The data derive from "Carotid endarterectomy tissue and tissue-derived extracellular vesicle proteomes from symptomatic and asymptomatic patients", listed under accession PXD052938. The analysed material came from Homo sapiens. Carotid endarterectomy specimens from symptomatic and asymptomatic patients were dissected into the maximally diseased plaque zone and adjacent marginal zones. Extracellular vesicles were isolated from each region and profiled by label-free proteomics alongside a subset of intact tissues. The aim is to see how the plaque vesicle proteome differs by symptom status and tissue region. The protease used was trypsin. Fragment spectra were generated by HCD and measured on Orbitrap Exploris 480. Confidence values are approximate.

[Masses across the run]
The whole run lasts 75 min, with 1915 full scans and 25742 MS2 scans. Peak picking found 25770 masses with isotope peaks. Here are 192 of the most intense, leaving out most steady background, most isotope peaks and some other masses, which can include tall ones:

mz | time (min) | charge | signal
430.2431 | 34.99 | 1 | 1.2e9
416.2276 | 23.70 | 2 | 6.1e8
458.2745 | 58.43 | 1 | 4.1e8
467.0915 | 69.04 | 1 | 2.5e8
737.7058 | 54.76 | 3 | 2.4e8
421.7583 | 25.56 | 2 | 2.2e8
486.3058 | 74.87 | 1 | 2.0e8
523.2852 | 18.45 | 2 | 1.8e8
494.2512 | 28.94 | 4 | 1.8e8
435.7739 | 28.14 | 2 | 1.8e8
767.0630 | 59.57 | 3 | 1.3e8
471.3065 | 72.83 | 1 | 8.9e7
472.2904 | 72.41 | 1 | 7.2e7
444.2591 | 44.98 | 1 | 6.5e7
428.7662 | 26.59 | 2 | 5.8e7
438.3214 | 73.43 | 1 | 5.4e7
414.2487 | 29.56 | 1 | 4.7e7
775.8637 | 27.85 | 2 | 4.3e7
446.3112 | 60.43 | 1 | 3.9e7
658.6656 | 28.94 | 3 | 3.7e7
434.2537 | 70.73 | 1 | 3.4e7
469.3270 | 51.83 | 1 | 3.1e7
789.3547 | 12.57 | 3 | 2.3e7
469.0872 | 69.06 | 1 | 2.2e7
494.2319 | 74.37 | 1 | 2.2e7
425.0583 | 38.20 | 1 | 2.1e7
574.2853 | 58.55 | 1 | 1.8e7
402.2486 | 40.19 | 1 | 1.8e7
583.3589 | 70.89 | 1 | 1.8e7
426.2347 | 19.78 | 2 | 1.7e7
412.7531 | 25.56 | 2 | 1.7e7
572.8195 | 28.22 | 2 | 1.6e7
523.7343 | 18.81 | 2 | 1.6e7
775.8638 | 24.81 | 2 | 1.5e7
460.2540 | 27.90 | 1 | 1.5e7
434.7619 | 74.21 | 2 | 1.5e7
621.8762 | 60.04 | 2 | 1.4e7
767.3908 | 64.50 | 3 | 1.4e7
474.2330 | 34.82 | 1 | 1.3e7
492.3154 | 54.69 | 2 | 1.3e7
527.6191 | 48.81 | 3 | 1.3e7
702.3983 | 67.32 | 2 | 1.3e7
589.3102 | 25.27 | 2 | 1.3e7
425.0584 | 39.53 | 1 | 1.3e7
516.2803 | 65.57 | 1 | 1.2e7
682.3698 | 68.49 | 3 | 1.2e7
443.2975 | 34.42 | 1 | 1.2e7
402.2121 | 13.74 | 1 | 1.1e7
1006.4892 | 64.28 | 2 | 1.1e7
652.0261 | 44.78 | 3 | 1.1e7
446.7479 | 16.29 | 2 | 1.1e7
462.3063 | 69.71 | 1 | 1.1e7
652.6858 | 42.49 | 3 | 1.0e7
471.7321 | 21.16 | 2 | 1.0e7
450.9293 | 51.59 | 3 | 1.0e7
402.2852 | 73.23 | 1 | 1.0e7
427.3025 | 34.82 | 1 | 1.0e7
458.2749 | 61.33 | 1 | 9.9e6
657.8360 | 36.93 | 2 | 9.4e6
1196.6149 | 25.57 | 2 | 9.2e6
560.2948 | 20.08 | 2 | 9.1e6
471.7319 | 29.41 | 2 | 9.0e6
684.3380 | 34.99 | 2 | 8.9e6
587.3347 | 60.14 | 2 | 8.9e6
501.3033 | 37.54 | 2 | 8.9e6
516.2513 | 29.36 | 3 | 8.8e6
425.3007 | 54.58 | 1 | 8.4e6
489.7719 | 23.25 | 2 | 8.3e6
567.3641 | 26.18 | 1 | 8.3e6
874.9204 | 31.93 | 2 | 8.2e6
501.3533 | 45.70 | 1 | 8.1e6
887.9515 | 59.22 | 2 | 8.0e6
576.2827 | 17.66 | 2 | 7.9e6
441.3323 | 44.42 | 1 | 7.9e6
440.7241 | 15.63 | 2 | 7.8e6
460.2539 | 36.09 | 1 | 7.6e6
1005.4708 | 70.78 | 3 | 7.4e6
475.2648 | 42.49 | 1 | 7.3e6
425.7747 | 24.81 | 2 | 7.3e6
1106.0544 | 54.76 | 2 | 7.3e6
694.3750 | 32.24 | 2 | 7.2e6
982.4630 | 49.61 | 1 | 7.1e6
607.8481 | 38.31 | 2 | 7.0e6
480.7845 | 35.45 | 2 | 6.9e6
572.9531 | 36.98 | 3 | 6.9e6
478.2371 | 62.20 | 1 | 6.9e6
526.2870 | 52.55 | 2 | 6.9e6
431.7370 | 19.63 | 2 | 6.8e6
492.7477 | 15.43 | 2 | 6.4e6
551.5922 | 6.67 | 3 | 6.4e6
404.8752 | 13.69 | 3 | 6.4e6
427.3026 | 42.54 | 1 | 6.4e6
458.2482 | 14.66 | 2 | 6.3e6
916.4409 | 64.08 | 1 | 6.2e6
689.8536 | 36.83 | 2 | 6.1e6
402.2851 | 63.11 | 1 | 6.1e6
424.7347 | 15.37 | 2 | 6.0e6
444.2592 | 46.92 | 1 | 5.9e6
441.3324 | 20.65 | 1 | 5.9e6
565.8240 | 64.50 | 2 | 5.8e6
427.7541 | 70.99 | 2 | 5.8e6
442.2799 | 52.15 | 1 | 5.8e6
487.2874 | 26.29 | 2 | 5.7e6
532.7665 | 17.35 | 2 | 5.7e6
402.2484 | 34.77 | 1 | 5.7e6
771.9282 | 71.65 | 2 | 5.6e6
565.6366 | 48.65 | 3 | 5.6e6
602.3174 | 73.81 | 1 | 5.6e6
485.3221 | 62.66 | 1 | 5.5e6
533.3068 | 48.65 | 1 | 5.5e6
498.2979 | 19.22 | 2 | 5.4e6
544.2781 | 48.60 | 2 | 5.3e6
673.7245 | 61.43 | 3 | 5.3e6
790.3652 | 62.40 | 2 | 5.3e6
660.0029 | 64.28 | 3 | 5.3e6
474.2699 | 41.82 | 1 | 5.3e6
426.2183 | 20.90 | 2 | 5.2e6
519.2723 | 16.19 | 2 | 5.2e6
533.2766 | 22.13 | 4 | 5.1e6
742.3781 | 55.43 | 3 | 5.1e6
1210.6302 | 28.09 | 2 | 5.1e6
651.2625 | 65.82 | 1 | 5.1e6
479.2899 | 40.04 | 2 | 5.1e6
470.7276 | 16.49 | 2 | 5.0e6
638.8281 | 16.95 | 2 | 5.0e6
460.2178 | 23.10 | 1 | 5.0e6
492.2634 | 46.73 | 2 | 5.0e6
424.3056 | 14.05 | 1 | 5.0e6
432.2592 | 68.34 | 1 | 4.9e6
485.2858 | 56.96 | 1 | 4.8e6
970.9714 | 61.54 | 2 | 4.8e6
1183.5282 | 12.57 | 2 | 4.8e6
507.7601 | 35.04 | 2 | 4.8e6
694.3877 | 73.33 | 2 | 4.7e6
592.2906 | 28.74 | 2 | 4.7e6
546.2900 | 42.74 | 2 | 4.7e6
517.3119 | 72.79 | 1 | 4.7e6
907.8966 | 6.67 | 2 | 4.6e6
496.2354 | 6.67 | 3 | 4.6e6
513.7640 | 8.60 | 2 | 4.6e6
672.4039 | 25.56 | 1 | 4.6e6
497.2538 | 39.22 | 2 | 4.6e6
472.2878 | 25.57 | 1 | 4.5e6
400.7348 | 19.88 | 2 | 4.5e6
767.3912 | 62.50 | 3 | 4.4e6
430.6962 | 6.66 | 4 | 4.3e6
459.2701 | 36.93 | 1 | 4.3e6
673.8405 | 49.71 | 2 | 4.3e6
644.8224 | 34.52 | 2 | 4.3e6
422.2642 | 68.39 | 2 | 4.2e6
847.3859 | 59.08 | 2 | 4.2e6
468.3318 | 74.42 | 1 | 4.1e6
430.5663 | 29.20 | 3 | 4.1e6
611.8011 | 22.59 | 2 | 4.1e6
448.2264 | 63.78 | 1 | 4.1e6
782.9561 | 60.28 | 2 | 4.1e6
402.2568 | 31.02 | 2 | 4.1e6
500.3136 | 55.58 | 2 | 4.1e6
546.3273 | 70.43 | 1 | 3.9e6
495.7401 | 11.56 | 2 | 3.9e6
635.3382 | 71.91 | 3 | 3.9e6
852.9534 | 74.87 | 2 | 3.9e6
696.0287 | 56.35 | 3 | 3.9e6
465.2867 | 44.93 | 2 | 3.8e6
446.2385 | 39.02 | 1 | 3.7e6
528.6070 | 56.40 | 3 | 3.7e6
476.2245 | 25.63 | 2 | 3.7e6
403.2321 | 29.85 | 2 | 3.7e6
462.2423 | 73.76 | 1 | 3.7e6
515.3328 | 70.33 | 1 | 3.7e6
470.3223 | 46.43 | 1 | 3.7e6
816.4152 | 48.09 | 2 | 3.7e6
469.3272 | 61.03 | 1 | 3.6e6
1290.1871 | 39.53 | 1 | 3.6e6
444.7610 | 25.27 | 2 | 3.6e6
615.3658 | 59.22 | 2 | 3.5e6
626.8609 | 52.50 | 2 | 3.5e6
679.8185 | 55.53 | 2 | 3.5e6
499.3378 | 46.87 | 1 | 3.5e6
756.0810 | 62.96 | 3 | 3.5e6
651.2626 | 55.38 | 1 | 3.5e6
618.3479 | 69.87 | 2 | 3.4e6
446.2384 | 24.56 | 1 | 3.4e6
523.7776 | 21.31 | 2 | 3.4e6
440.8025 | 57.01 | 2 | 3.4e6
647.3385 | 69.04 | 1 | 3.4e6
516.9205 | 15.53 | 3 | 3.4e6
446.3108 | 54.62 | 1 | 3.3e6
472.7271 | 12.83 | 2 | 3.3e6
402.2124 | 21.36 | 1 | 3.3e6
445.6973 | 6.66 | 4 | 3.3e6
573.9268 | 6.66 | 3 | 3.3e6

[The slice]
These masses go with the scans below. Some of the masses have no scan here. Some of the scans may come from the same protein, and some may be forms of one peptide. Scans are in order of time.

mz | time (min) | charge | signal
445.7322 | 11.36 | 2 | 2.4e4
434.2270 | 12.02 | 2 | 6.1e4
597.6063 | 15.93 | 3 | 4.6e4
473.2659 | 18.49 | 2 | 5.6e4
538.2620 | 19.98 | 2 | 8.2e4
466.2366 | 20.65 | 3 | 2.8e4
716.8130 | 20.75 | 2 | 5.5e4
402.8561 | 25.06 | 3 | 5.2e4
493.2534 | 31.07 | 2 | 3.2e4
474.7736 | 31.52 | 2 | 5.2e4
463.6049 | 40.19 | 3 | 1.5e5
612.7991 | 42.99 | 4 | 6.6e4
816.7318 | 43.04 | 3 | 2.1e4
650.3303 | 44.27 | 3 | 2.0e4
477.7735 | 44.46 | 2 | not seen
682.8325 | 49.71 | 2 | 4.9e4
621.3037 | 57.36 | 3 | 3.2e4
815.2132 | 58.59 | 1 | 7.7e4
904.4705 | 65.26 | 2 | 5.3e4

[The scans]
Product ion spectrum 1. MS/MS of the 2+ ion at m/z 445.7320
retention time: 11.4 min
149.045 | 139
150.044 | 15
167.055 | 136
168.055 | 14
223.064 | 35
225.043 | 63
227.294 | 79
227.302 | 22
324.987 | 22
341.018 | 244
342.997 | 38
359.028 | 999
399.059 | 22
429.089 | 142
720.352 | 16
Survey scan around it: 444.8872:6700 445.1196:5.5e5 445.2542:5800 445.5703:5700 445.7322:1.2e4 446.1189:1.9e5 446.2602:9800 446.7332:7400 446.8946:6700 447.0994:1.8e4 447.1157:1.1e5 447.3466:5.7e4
Top candidate: AVDRTLSE [0.60]
Peak annotations:
  720.352 y(6)

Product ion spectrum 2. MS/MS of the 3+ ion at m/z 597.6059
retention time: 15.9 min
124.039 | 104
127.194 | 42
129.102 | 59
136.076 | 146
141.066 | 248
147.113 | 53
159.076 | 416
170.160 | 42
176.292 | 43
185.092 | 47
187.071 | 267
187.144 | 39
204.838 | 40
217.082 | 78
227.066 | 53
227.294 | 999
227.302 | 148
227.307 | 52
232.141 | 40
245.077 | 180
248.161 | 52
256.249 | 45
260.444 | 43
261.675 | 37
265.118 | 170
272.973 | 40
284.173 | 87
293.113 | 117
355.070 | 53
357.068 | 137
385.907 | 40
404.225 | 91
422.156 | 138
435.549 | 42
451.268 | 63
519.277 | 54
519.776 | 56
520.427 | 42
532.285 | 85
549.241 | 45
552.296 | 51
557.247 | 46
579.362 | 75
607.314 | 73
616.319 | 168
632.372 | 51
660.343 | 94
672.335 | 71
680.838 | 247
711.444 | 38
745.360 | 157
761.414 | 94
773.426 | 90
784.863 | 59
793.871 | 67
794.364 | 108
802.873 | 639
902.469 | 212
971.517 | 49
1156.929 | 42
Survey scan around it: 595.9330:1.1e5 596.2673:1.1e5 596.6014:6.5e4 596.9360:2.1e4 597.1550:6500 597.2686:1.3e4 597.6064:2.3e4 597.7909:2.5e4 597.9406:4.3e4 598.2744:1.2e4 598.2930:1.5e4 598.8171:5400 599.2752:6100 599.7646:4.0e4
Top candidate: GEDEEENNLEVRETK [0.99]
Peak annotations:
  129.102 y(1)-H2O
  147.113 y(1)
  159.076 a(2)
  187.071 b(2)
  248.161 y(2)
  607.314 y(10)-H2O^2
  616.319 y(10)^2
  632.372 y(5)
  680.838 y(11)^2
  745.360 y(12)^2
  761.414 y(6)
  793.871 y(13)-H2O^2
  794.364 y(13)-NH3^2
  802.873 y(13)^2
  971.517 y(8)-NH3
Probable second peptide in the scan: YEELQQTAGR, charge 2, m/z 597.79; its peaks: y(2) 232.141, b(2) 293.113, y(4) 404.225, b(3) 422.156, y(5) 532.285, y(6) 660.343, y(7) 773.426, y(8) 902.469

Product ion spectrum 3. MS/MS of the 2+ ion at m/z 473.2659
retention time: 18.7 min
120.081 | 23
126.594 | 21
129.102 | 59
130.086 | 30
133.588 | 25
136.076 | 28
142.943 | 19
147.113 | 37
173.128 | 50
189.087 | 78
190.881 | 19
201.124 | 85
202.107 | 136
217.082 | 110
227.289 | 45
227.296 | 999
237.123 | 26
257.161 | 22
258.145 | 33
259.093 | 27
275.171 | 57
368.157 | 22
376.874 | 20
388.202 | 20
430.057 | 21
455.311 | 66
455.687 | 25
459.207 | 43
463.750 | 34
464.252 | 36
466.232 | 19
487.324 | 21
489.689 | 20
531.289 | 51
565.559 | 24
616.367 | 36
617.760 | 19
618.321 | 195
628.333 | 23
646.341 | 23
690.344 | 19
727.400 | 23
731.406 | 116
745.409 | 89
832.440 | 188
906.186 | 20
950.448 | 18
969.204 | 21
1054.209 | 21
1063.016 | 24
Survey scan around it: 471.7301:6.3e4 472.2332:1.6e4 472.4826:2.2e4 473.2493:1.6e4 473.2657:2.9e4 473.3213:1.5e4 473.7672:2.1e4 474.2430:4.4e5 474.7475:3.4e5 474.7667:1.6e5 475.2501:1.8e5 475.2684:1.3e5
Top candidate: ISEELVQK [0.99]
Peak annotations:
  129.102 y(1)-H2O
  130.086 y(1)-NH3
  147.113 y(1)
  173.128 a(2)
  201.124 b(2)
  257.161 y(2)-H2O
  258.145 y(2)-NH3
  275.171 y(2)
  459.207 b(4)
  487.324 y(4)
  616.367 y(5)
  727.400 y(6)-H2O
  745.409 y(6)
  832.440 y(7)

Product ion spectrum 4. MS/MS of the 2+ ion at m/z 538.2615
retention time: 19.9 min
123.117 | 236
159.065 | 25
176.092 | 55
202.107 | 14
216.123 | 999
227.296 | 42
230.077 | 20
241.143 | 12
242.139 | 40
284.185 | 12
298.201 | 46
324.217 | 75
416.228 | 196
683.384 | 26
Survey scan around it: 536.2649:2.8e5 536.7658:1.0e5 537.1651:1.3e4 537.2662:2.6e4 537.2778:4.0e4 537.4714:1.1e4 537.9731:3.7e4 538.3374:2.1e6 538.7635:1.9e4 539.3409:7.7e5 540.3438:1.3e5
Top candidate: DNYPQSVPR [0.90]
Peak annotations:
  230.077 b(2)
  683.384 y(6)

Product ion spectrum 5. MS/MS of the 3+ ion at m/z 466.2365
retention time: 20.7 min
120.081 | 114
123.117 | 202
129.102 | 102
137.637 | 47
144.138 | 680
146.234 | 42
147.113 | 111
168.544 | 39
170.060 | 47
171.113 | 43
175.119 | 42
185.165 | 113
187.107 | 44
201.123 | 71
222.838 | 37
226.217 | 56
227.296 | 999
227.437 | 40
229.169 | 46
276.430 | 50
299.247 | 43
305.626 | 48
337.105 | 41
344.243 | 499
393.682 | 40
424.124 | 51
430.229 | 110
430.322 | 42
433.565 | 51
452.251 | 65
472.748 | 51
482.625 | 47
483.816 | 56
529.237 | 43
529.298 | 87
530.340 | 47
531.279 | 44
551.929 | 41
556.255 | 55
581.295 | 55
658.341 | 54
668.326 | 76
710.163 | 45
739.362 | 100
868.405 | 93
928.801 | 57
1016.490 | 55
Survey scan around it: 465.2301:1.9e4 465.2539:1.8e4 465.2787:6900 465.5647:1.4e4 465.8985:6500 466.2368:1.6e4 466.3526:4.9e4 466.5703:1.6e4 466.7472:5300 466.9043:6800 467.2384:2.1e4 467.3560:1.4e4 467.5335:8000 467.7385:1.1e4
Top candidate: KN(+0.98)SVVEASEAAYK [0.95]
Peak annotations:
  129.102 y(1)-H2O
  147.113 y(1)
  430.229 b(4)
  452.251 y(4)
  529.298 b(5)
  581.295 y(5)
  658.341 b(6)
  668.326 y(6)
  739.362 y(7)
  868.405 y(8)
  1016.490 b(10)

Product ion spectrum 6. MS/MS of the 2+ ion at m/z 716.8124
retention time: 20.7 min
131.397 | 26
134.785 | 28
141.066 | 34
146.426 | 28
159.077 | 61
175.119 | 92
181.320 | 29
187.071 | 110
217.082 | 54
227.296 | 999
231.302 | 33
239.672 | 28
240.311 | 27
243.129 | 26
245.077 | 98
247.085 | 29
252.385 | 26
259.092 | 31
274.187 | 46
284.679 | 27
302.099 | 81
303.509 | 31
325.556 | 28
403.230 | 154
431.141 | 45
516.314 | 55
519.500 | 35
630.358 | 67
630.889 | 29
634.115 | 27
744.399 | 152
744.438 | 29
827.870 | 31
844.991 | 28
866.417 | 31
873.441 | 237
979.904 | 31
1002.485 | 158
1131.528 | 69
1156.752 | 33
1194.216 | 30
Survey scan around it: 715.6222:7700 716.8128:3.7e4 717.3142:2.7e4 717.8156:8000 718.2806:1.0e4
Relative to scan 2, this peptide measures about 358.19 Da lighter. The peaks in common include that scan's b(2). Moved by the same mass: that scan's y(5) to 274.187 (y(2) here), y(6) to 403.230 (y(3) here).
Top candidate: GEDEEENNLEVR [0.99]
Peak annotations:
  159.077 a(2)
  175.119 y(1)
  187.071 b(2)
  217.082 internal ED-CO
  245.077 internal ED
  259.092 internal EE
  274.187 y(2)
  302.099 b(3)
  403.230 y(3)
  431.141 b(4)
  516.314 y(4)
  630.358 y(5)
  744.399 y(6)
  873.441 y(7)
  1002.485 y(8)
  1131.528 y(9)

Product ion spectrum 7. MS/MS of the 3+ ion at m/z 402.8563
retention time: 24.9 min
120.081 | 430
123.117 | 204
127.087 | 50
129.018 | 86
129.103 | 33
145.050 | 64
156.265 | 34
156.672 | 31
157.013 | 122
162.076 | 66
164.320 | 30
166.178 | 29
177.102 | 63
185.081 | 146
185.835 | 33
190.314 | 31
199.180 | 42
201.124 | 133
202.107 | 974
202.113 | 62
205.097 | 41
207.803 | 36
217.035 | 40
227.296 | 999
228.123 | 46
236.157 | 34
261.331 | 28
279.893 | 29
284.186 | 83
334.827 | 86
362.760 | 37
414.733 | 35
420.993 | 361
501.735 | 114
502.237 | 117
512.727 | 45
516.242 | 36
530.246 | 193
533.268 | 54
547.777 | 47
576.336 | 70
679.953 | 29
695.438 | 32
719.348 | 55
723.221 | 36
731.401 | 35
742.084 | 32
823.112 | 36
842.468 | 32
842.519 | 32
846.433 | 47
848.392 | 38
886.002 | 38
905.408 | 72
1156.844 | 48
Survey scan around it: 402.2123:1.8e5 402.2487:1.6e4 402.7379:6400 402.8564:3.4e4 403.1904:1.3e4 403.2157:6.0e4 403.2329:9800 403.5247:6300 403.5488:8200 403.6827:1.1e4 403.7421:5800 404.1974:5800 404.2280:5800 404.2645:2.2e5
Top candidate: FGPGEWDDRK [0.98]
Peak annotations:
  120.081 F immonium
  129.103 y(1)-H2O
  177.102 a(2)
  205.097 b(2)
  334.827 y(8)^3
  501.735 y(8)^2
  502.237 y(8)^2 iso1
  516.242 y(4)-NH3
  530.246 y(9)^2
  533.268 y(4)
  719.348 y(5)
  848.392 y(6)
  905.408 y(7)

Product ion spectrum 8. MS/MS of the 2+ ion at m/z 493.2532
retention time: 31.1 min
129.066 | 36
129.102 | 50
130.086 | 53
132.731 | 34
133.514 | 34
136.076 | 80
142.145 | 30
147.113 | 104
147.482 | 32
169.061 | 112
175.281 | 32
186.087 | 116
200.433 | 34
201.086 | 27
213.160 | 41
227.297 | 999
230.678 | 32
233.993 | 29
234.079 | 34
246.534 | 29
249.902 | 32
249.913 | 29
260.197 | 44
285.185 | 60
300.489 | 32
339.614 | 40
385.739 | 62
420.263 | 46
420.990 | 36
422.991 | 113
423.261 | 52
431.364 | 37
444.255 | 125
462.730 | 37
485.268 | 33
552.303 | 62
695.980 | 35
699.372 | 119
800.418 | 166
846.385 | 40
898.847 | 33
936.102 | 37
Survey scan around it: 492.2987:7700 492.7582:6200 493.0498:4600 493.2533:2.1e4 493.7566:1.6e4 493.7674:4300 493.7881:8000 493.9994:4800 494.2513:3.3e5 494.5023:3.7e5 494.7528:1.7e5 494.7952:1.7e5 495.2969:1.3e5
Top candidate: GQTFEYLK [0.99]
Peak annotations:
  129.102 y(1)-H2O
  130.086 y(1)-NH3
  136.076 Y immonium
  147.113 y(1)
  169.061 b(2)-NH3
  186.087 b(2)
  260.197 y(2)
  423.261 y(3)
  552.303 y(4)
  699.372 y(5)
  800.418 y(6)

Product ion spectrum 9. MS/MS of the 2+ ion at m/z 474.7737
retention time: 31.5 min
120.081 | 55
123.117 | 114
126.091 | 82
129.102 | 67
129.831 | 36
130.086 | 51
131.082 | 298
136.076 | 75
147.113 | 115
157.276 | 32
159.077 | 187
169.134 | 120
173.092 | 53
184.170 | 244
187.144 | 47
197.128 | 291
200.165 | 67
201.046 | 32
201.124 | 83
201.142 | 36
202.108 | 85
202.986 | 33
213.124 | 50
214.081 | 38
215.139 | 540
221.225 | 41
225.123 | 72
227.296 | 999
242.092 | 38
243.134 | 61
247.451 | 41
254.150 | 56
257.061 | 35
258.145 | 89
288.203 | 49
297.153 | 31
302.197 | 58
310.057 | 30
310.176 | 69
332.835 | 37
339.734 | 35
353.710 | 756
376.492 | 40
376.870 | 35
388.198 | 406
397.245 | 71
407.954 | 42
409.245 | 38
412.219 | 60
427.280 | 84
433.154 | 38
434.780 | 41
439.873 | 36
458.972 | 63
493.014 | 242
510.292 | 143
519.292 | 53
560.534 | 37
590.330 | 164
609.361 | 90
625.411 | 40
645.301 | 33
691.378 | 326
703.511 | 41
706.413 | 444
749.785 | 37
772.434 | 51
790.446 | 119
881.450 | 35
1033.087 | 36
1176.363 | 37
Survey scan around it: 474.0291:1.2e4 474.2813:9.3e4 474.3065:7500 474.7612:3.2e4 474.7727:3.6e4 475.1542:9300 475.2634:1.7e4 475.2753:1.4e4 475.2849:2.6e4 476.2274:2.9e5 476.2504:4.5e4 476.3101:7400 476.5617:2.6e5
Top candidate: EIPVTVYK [0.99]
Peak annotations:
  129.102 y(1)-H2O
  130.086 y(1)-NH3
  136.076 Y immonium
  147.113 y(1)
  215.139 a(2)
  225.123 b(2)-H2O
  243.134 b(2)
  310.176 y(2)
  353.710 y(6)^2
  397.245 internal PVTV
  409.245 y(3)
  510.292 y(4)
  609.361 y(5)
  706.413 y(6)

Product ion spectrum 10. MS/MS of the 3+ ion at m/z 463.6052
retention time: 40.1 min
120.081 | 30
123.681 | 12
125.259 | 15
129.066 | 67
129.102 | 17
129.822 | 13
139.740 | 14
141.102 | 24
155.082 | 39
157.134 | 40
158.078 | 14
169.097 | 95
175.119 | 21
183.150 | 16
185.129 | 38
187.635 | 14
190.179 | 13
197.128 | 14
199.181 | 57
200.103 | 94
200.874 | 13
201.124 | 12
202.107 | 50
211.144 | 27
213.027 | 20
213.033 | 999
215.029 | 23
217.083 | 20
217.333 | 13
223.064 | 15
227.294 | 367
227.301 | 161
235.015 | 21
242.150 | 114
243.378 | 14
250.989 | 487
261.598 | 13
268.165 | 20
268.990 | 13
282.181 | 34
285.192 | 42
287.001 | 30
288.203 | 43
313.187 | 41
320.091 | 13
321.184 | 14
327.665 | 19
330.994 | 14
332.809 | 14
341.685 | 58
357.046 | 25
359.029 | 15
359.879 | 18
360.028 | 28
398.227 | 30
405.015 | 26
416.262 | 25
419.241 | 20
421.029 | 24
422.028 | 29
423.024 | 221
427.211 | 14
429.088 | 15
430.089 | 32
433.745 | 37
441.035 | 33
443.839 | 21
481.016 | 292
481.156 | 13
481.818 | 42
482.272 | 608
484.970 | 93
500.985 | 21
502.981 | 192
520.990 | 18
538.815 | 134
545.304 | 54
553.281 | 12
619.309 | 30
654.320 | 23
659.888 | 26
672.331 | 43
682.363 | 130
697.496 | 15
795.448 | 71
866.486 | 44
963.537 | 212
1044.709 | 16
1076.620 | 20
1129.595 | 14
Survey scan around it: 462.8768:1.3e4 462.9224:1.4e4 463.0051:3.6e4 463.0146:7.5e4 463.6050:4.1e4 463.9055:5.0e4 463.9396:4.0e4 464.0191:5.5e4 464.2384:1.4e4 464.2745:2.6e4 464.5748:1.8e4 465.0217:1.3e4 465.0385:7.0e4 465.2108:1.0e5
Top candidate: AGALLPAIHEQLR [0.99]
Peak annotations:
  129.066 b(2)
  175.119 y(1)
  200.103 b(3)
  242.150 internal GAL
  282.181 internal LPA
  285.192 a(4)
  288.203 y(2)
  313.187 b(4)
  341.685 y(5)^2
  398.227 y(6)^2
  416.262 y(3)
  419.241 internal PAIH
  433.745 y(7)^2
  482.272 y(8)^2
  538.815 y(9)^2
  545.304 y(4)
  682.363 y(5)
  795.448 y(6)
  866.486 y(7)
  963.537 y(8)
  1076.620 y(9)

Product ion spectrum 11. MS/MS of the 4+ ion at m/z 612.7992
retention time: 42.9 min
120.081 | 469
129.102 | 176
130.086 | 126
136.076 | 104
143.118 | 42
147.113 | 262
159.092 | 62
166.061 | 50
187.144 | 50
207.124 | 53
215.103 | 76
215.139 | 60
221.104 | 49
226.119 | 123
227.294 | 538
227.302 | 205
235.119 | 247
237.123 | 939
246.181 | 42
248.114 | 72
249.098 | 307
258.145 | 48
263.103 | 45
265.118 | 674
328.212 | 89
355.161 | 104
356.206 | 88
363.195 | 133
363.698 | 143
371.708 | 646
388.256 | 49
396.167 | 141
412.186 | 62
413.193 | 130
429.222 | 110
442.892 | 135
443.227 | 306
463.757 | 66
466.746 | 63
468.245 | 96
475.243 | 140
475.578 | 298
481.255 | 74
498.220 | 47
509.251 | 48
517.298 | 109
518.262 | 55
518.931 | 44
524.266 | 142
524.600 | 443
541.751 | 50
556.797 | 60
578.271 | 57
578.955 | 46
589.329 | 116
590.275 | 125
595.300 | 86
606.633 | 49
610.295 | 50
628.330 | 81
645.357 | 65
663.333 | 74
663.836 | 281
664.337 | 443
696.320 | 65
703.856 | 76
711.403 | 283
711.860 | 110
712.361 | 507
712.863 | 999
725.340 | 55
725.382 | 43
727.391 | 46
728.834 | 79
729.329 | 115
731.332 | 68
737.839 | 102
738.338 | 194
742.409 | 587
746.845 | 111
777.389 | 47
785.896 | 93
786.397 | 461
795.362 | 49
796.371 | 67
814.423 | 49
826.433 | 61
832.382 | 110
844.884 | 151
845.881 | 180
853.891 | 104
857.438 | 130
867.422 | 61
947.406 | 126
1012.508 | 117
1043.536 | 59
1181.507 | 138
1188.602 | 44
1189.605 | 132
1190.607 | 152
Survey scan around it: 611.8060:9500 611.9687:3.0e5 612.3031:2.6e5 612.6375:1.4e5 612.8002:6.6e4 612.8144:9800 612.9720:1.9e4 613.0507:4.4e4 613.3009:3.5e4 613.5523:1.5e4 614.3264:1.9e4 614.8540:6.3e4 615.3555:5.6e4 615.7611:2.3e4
Top candidate: QHFISFDTDRSGTVDPQELQK [0.99]
Peak annotations:
  120.081 F immonium
  129.102 y(1)-H2O
  130.086 y(1)-NH3
  147.113 y(1)
  248.114 b(2)-H2O
  249.098 b(2)-NH3
  258.145 y(2)-NH3
  355.161 internal PQE
  363.195 y(6)-NH3^2
  371.708 y(6)^2
  388.256 y(3)
  396.167 b(3)-NH3
  413.193 b(3)
  429.222 y(7)^2
  468.245 internal PQEL
  509.251 b(4)-NH3
  517.298 y(4)
  595.300 b(5)-H2O
  628.330 y(5)-NH3
  645.357 y(5)
  696.320 b(12)^2
  725.340 b(19)^3
  725.382 y(6)-NH3
  737.839 b(13)-H2O^2
  738.338 b(13)-NH3^2
  742.409 y(6)
  746.845 b(13)^2
  796.371 b(14)^2
  844.884 b(15)-H2O^2
  853.891 b(15)^2
  857.438 y(7)

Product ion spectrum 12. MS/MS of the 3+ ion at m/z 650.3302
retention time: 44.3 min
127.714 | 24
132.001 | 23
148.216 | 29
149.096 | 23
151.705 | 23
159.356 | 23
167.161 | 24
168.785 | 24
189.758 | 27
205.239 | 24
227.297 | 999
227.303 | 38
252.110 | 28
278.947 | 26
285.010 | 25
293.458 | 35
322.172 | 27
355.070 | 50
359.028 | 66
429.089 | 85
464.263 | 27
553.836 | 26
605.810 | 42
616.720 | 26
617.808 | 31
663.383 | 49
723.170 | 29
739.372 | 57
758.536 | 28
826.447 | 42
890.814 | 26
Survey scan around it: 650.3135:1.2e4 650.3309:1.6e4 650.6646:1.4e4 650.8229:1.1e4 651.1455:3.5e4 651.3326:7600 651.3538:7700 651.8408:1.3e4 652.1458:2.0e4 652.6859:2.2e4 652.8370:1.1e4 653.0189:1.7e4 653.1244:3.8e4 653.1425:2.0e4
Top candidate: NHLVSSTPATDYFLQQK [0.90]
Peak annotations:
  252.110 b(2)
  464.263 b(4)
  605.810 y(10)^2
  663.383 y(5)
  739.372 b(7)
  826.447 y(6)

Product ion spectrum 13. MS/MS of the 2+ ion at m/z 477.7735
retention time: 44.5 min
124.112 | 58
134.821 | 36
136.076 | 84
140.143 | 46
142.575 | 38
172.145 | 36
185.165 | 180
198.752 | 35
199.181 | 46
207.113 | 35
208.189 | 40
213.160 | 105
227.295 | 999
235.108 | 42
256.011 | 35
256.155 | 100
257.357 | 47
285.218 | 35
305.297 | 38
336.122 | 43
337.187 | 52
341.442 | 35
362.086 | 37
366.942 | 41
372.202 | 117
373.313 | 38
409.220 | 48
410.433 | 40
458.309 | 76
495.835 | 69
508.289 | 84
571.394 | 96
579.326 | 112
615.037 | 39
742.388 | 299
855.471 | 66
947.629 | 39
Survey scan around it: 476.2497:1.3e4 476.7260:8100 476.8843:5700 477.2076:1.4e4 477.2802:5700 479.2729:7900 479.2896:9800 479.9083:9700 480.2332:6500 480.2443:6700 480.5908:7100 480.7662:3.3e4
Top candidate: VLYAVFSR [0.99]
Peak annotations:
  136.076 Y immonium
  185.165 a(2)
  213.160 b(2)
  409.220 y(3)
  508.289 y(4)
  579.326 y(5)
  742.388 y(6)
  855.471 y(7)

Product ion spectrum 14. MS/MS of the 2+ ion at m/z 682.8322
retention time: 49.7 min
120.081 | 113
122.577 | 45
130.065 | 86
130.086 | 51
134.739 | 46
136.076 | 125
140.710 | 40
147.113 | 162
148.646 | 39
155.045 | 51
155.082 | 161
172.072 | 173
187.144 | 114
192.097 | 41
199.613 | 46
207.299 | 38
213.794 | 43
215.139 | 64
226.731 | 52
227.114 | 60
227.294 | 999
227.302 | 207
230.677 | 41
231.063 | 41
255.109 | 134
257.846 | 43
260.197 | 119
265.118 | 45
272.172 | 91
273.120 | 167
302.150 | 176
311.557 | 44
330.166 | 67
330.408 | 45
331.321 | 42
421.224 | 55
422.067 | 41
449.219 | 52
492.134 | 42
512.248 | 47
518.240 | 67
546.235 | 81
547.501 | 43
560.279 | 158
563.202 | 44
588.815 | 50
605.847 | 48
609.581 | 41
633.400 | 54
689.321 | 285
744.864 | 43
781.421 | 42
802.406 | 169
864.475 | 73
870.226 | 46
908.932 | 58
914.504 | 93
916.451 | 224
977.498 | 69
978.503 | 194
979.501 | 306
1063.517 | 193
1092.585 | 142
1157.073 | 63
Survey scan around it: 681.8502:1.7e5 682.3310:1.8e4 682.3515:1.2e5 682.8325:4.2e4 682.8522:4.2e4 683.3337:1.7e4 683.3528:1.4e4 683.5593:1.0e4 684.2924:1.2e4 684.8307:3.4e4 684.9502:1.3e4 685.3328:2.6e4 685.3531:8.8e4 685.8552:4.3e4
Top candidate: PGFFNLESSNPR [0.99]
Peak annotations:
  120.081 F immonium
  155.082 b(2)
  272.172 y(2)
  302.150 b(3)
  330.166 internal LES
  421.224 a(4)
  449.219 b(4)
  546.235 b(5)-NH3
  560.279 y(5)
  689.321 y(6)
  802.406 y(7)
  916.451 y(8)
  1063.517 y(9)

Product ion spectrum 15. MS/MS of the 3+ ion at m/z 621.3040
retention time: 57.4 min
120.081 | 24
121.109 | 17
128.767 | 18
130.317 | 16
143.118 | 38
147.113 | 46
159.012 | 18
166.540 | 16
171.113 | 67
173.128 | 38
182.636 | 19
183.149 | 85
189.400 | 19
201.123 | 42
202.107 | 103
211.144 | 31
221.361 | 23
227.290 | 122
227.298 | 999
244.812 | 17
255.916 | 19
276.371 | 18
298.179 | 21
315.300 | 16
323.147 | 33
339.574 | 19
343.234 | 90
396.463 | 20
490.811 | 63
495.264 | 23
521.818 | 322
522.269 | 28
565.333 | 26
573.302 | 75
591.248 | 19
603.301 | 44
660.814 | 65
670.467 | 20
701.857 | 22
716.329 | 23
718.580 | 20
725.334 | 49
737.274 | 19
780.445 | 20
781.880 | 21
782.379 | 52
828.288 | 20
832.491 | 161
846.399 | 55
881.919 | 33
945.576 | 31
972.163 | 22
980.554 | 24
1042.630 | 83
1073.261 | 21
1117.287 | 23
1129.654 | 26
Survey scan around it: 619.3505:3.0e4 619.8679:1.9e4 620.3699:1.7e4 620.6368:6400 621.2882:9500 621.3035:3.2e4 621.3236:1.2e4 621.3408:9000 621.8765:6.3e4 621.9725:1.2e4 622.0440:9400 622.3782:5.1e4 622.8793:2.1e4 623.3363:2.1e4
Top candidate: VAELEN(+0.98)SEFRAFSSFK [0.90]
Peak annotations:
  120.081 F immonium
  143.118 a(2)
  147.113 y(1)
  171.113 b(2)
  495.264 y(8)^2
  603.301 y(10)^2
  660.814 y(11)^2
  716.329 y(12)-H2O^2
  725.334 y(12)^2
  781.880 y(13)^2
  846.399 y(14)^2
  881.919 y(15)^2

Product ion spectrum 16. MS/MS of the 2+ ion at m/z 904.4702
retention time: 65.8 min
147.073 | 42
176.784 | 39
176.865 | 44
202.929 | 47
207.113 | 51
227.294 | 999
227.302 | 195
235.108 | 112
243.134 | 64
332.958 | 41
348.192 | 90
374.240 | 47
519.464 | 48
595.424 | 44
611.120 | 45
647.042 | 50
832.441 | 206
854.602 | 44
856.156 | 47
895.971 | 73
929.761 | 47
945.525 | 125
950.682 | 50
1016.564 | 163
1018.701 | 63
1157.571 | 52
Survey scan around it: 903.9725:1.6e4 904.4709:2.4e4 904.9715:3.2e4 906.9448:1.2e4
Top candidate: AYLESEVAISEELVQK [0.90]
Peak annotations:
  207.113 a(2)
  235.108 b(2)
  348.192 b(3)
  374.240 y(3)
  832.441 y(7)
  945.525 y(8)
  1016.564 y(9)

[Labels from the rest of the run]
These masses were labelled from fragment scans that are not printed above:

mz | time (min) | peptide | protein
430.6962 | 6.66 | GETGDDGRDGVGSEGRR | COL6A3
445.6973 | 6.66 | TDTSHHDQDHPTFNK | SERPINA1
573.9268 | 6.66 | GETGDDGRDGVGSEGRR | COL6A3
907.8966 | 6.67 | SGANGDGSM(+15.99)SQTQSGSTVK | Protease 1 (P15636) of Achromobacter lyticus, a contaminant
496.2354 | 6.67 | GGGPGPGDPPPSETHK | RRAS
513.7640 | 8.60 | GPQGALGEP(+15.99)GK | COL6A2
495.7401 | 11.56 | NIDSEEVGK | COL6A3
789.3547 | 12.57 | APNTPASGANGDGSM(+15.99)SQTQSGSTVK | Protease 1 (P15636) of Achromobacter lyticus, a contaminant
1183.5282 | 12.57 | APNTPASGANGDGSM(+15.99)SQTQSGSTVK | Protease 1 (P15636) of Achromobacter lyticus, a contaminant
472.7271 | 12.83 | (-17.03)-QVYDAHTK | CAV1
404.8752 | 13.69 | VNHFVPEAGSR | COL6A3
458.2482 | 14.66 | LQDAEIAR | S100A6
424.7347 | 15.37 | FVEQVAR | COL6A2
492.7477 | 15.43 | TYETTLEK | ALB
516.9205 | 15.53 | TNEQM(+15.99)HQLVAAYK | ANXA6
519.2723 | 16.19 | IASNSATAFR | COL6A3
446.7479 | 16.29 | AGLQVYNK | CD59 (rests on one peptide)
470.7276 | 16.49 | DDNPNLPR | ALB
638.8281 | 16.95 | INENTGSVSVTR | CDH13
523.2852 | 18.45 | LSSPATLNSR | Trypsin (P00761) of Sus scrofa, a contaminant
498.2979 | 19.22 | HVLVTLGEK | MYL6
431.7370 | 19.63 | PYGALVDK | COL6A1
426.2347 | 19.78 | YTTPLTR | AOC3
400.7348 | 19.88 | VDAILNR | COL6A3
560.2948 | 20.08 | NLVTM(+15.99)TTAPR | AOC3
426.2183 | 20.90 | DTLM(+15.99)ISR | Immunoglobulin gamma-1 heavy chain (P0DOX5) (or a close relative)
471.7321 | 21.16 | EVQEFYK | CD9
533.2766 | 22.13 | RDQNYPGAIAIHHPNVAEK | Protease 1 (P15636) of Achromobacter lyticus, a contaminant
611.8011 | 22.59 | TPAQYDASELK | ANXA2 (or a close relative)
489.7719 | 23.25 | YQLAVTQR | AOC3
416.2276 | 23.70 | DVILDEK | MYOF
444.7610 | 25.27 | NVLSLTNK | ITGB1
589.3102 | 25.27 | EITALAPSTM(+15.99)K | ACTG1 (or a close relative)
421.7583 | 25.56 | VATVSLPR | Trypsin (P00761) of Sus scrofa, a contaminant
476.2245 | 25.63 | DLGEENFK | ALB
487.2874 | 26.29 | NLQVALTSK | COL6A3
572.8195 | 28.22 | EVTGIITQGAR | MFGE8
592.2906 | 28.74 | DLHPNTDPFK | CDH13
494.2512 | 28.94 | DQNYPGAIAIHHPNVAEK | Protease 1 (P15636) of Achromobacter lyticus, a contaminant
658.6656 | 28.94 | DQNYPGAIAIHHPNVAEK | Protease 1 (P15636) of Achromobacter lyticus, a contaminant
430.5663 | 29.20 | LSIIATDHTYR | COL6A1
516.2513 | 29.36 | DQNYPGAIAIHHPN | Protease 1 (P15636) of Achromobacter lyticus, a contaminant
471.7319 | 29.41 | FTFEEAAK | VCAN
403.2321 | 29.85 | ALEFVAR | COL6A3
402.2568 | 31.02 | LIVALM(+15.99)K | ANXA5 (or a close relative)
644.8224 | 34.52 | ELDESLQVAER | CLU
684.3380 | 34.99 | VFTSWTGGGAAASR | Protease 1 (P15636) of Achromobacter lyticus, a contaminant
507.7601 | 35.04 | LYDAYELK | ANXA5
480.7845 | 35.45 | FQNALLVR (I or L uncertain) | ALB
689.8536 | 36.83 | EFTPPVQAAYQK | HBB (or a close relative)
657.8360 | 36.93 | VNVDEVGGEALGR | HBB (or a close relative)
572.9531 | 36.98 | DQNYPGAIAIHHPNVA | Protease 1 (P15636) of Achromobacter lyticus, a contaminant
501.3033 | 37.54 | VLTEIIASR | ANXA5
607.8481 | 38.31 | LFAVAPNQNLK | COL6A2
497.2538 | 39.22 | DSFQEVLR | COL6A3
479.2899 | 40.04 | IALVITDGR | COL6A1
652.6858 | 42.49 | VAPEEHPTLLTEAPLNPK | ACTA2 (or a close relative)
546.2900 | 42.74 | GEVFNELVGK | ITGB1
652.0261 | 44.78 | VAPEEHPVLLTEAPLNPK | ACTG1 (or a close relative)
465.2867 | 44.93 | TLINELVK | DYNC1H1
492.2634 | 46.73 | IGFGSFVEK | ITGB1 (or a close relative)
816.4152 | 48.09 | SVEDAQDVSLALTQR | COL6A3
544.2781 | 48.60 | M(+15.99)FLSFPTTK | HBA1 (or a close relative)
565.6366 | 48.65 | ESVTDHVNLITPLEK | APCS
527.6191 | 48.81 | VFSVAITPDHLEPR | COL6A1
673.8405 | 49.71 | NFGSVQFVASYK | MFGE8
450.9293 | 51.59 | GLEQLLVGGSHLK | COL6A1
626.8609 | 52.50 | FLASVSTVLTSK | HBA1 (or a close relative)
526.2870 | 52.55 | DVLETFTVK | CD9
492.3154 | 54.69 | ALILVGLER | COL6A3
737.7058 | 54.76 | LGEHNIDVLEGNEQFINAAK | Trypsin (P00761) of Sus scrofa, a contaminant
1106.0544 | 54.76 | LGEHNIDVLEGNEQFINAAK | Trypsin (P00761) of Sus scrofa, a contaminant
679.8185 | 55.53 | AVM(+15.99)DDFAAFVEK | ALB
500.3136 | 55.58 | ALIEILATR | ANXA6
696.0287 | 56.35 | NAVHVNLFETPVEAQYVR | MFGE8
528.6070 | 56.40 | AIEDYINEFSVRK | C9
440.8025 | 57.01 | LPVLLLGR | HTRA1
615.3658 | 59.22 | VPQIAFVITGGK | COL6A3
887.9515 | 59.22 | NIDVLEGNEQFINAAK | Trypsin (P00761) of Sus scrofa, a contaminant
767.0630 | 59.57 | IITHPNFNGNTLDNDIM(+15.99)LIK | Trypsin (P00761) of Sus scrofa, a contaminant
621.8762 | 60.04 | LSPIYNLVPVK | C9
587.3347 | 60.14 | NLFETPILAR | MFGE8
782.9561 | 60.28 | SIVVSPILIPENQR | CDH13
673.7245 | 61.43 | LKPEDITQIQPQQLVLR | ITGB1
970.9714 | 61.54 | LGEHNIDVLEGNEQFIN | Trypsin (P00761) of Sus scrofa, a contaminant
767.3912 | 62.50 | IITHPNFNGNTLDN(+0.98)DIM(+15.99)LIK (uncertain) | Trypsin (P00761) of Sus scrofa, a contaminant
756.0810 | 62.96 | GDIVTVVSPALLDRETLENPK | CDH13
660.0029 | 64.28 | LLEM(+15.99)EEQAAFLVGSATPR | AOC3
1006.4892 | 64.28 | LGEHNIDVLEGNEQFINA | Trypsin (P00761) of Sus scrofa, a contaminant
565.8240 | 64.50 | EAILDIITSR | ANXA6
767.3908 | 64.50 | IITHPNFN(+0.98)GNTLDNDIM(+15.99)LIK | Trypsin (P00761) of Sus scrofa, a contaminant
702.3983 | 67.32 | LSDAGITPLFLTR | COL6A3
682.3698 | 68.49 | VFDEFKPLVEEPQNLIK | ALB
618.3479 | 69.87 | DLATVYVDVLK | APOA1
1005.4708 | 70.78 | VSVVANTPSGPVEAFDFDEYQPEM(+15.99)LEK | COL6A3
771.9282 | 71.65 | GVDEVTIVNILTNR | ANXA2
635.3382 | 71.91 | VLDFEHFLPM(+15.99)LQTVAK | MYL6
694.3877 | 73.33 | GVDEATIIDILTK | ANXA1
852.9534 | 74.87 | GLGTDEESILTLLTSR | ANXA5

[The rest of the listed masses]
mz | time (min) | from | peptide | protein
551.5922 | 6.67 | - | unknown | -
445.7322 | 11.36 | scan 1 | AVDRTLSE (uncertain) | LAMA5, if the peptide is right
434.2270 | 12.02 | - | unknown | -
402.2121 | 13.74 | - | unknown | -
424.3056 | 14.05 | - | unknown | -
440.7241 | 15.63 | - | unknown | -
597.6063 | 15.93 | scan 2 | GEDEEENNLEVRETK | RPN1
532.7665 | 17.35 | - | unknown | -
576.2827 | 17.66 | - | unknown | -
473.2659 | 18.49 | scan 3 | ISEELVQK | RTN4
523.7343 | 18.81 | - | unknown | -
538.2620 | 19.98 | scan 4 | DNYPQSVPR | MYO1C
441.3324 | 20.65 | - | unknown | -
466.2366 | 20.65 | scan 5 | KN(+0.98)SVVEASEAAYK | YWHAH
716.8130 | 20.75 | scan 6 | GEDEEENNLEVR | RPN1
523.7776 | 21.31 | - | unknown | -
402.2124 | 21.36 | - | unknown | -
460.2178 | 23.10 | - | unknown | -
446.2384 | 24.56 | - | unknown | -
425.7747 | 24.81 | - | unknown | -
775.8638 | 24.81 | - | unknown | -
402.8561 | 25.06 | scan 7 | FGPGEWDDRK | TMBIM1
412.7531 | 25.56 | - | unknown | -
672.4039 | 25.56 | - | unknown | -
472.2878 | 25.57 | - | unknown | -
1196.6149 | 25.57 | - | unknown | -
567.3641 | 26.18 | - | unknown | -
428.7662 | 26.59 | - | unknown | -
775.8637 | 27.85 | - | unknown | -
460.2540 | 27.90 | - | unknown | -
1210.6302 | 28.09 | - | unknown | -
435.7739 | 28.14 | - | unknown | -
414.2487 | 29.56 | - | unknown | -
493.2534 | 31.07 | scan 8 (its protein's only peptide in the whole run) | GQTFEYLK | LMAN2L (rests on one peptide)
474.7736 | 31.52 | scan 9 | EIPVTVYK | a variant or close relative of POSTN
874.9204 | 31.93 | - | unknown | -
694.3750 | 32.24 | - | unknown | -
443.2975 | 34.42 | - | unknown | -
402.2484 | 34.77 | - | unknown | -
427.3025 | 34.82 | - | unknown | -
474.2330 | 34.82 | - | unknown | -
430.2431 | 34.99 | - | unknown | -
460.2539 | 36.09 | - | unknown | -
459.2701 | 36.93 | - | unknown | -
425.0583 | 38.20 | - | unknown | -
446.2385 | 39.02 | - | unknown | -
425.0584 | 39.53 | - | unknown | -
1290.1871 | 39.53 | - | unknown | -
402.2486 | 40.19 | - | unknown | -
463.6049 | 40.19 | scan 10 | AGALLPAIHEQLR | LAMA5
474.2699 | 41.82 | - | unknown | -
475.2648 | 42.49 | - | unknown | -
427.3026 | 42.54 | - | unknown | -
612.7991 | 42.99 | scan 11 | QHFISFDTDRSGTVDPQELQK | SRI
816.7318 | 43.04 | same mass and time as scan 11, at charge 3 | QHFISFDTDRSGTVDPQELQK | SRI
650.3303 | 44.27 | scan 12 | NHLVSSTPATDYFLQQK | OSBPL8
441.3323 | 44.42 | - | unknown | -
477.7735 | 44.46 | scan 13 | VLYAVFSR | PLXNB2
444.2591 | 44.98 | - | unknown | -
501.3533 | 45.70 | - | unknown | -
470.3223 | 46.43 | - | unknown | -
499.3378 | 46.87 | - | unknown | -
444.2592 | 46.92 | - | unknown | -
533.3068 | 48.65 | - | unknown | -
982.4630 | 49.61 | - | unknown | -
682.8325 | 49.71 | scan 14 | PGFFNLESSNPR | LAMC1
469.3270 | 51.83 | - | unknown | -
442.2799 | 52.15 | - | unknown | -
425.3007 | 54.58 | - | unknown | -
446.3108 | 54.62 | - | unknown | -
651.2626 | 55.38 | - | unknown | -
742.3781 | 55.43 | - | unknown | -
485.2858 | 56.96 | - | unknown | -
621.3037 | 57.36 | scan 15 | VAELEN(+0.98)SEFRAFSSFK | CD58
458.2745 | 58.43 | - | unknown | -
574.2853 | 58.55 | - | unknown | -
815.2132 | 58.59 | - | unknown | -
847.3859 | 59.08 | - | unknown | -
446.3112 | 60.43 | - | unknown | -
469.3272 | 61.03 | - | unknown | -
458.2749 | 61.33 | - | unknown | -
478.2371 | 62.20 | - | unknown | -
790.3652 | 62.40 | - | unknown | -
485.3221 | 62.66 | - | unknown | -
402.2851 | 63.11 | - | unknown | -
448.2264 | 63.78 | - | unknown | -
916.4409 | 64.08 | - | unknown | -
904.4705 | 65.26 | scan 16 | AYLESEVAISEELVQK | RTN4
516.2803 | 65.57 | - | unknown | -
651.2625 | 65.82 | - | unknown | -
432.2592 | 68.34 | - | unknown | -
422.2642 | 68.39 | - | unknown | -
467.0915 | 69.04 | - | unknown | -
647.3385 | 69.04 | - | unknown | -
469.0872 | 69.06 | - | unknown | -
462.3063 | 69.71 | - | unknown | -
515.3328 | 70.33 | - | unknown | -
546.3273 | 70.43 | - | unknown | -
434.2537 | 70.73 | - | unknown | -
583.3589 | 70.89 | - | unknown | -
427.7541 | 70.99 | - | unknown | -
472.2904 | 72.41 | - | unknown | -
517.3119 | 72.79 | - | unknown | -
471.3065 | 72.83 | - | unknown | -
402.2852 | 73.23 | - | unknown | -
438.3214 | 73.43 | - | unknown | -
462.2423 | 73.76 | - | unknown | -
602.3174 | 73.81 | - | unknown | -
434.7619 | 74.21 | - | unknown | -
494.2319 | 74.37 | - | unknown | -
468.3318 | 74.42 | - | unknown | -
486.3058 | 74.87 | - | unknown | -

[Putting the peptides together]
- Scans 2 and 6: 2 peptides of Dolichyl-diphosphooligosaccharide--protein glycosyltransferase subunit 1 (RPN1, P04843). These scans cover residues 90-104 of its 607 residues.
- Scans 3 and 16: 2 peptides of Reticulon-4 (RTN4, Q9NQC3). These scans cover residues 1075-1090 of its 1192 residues.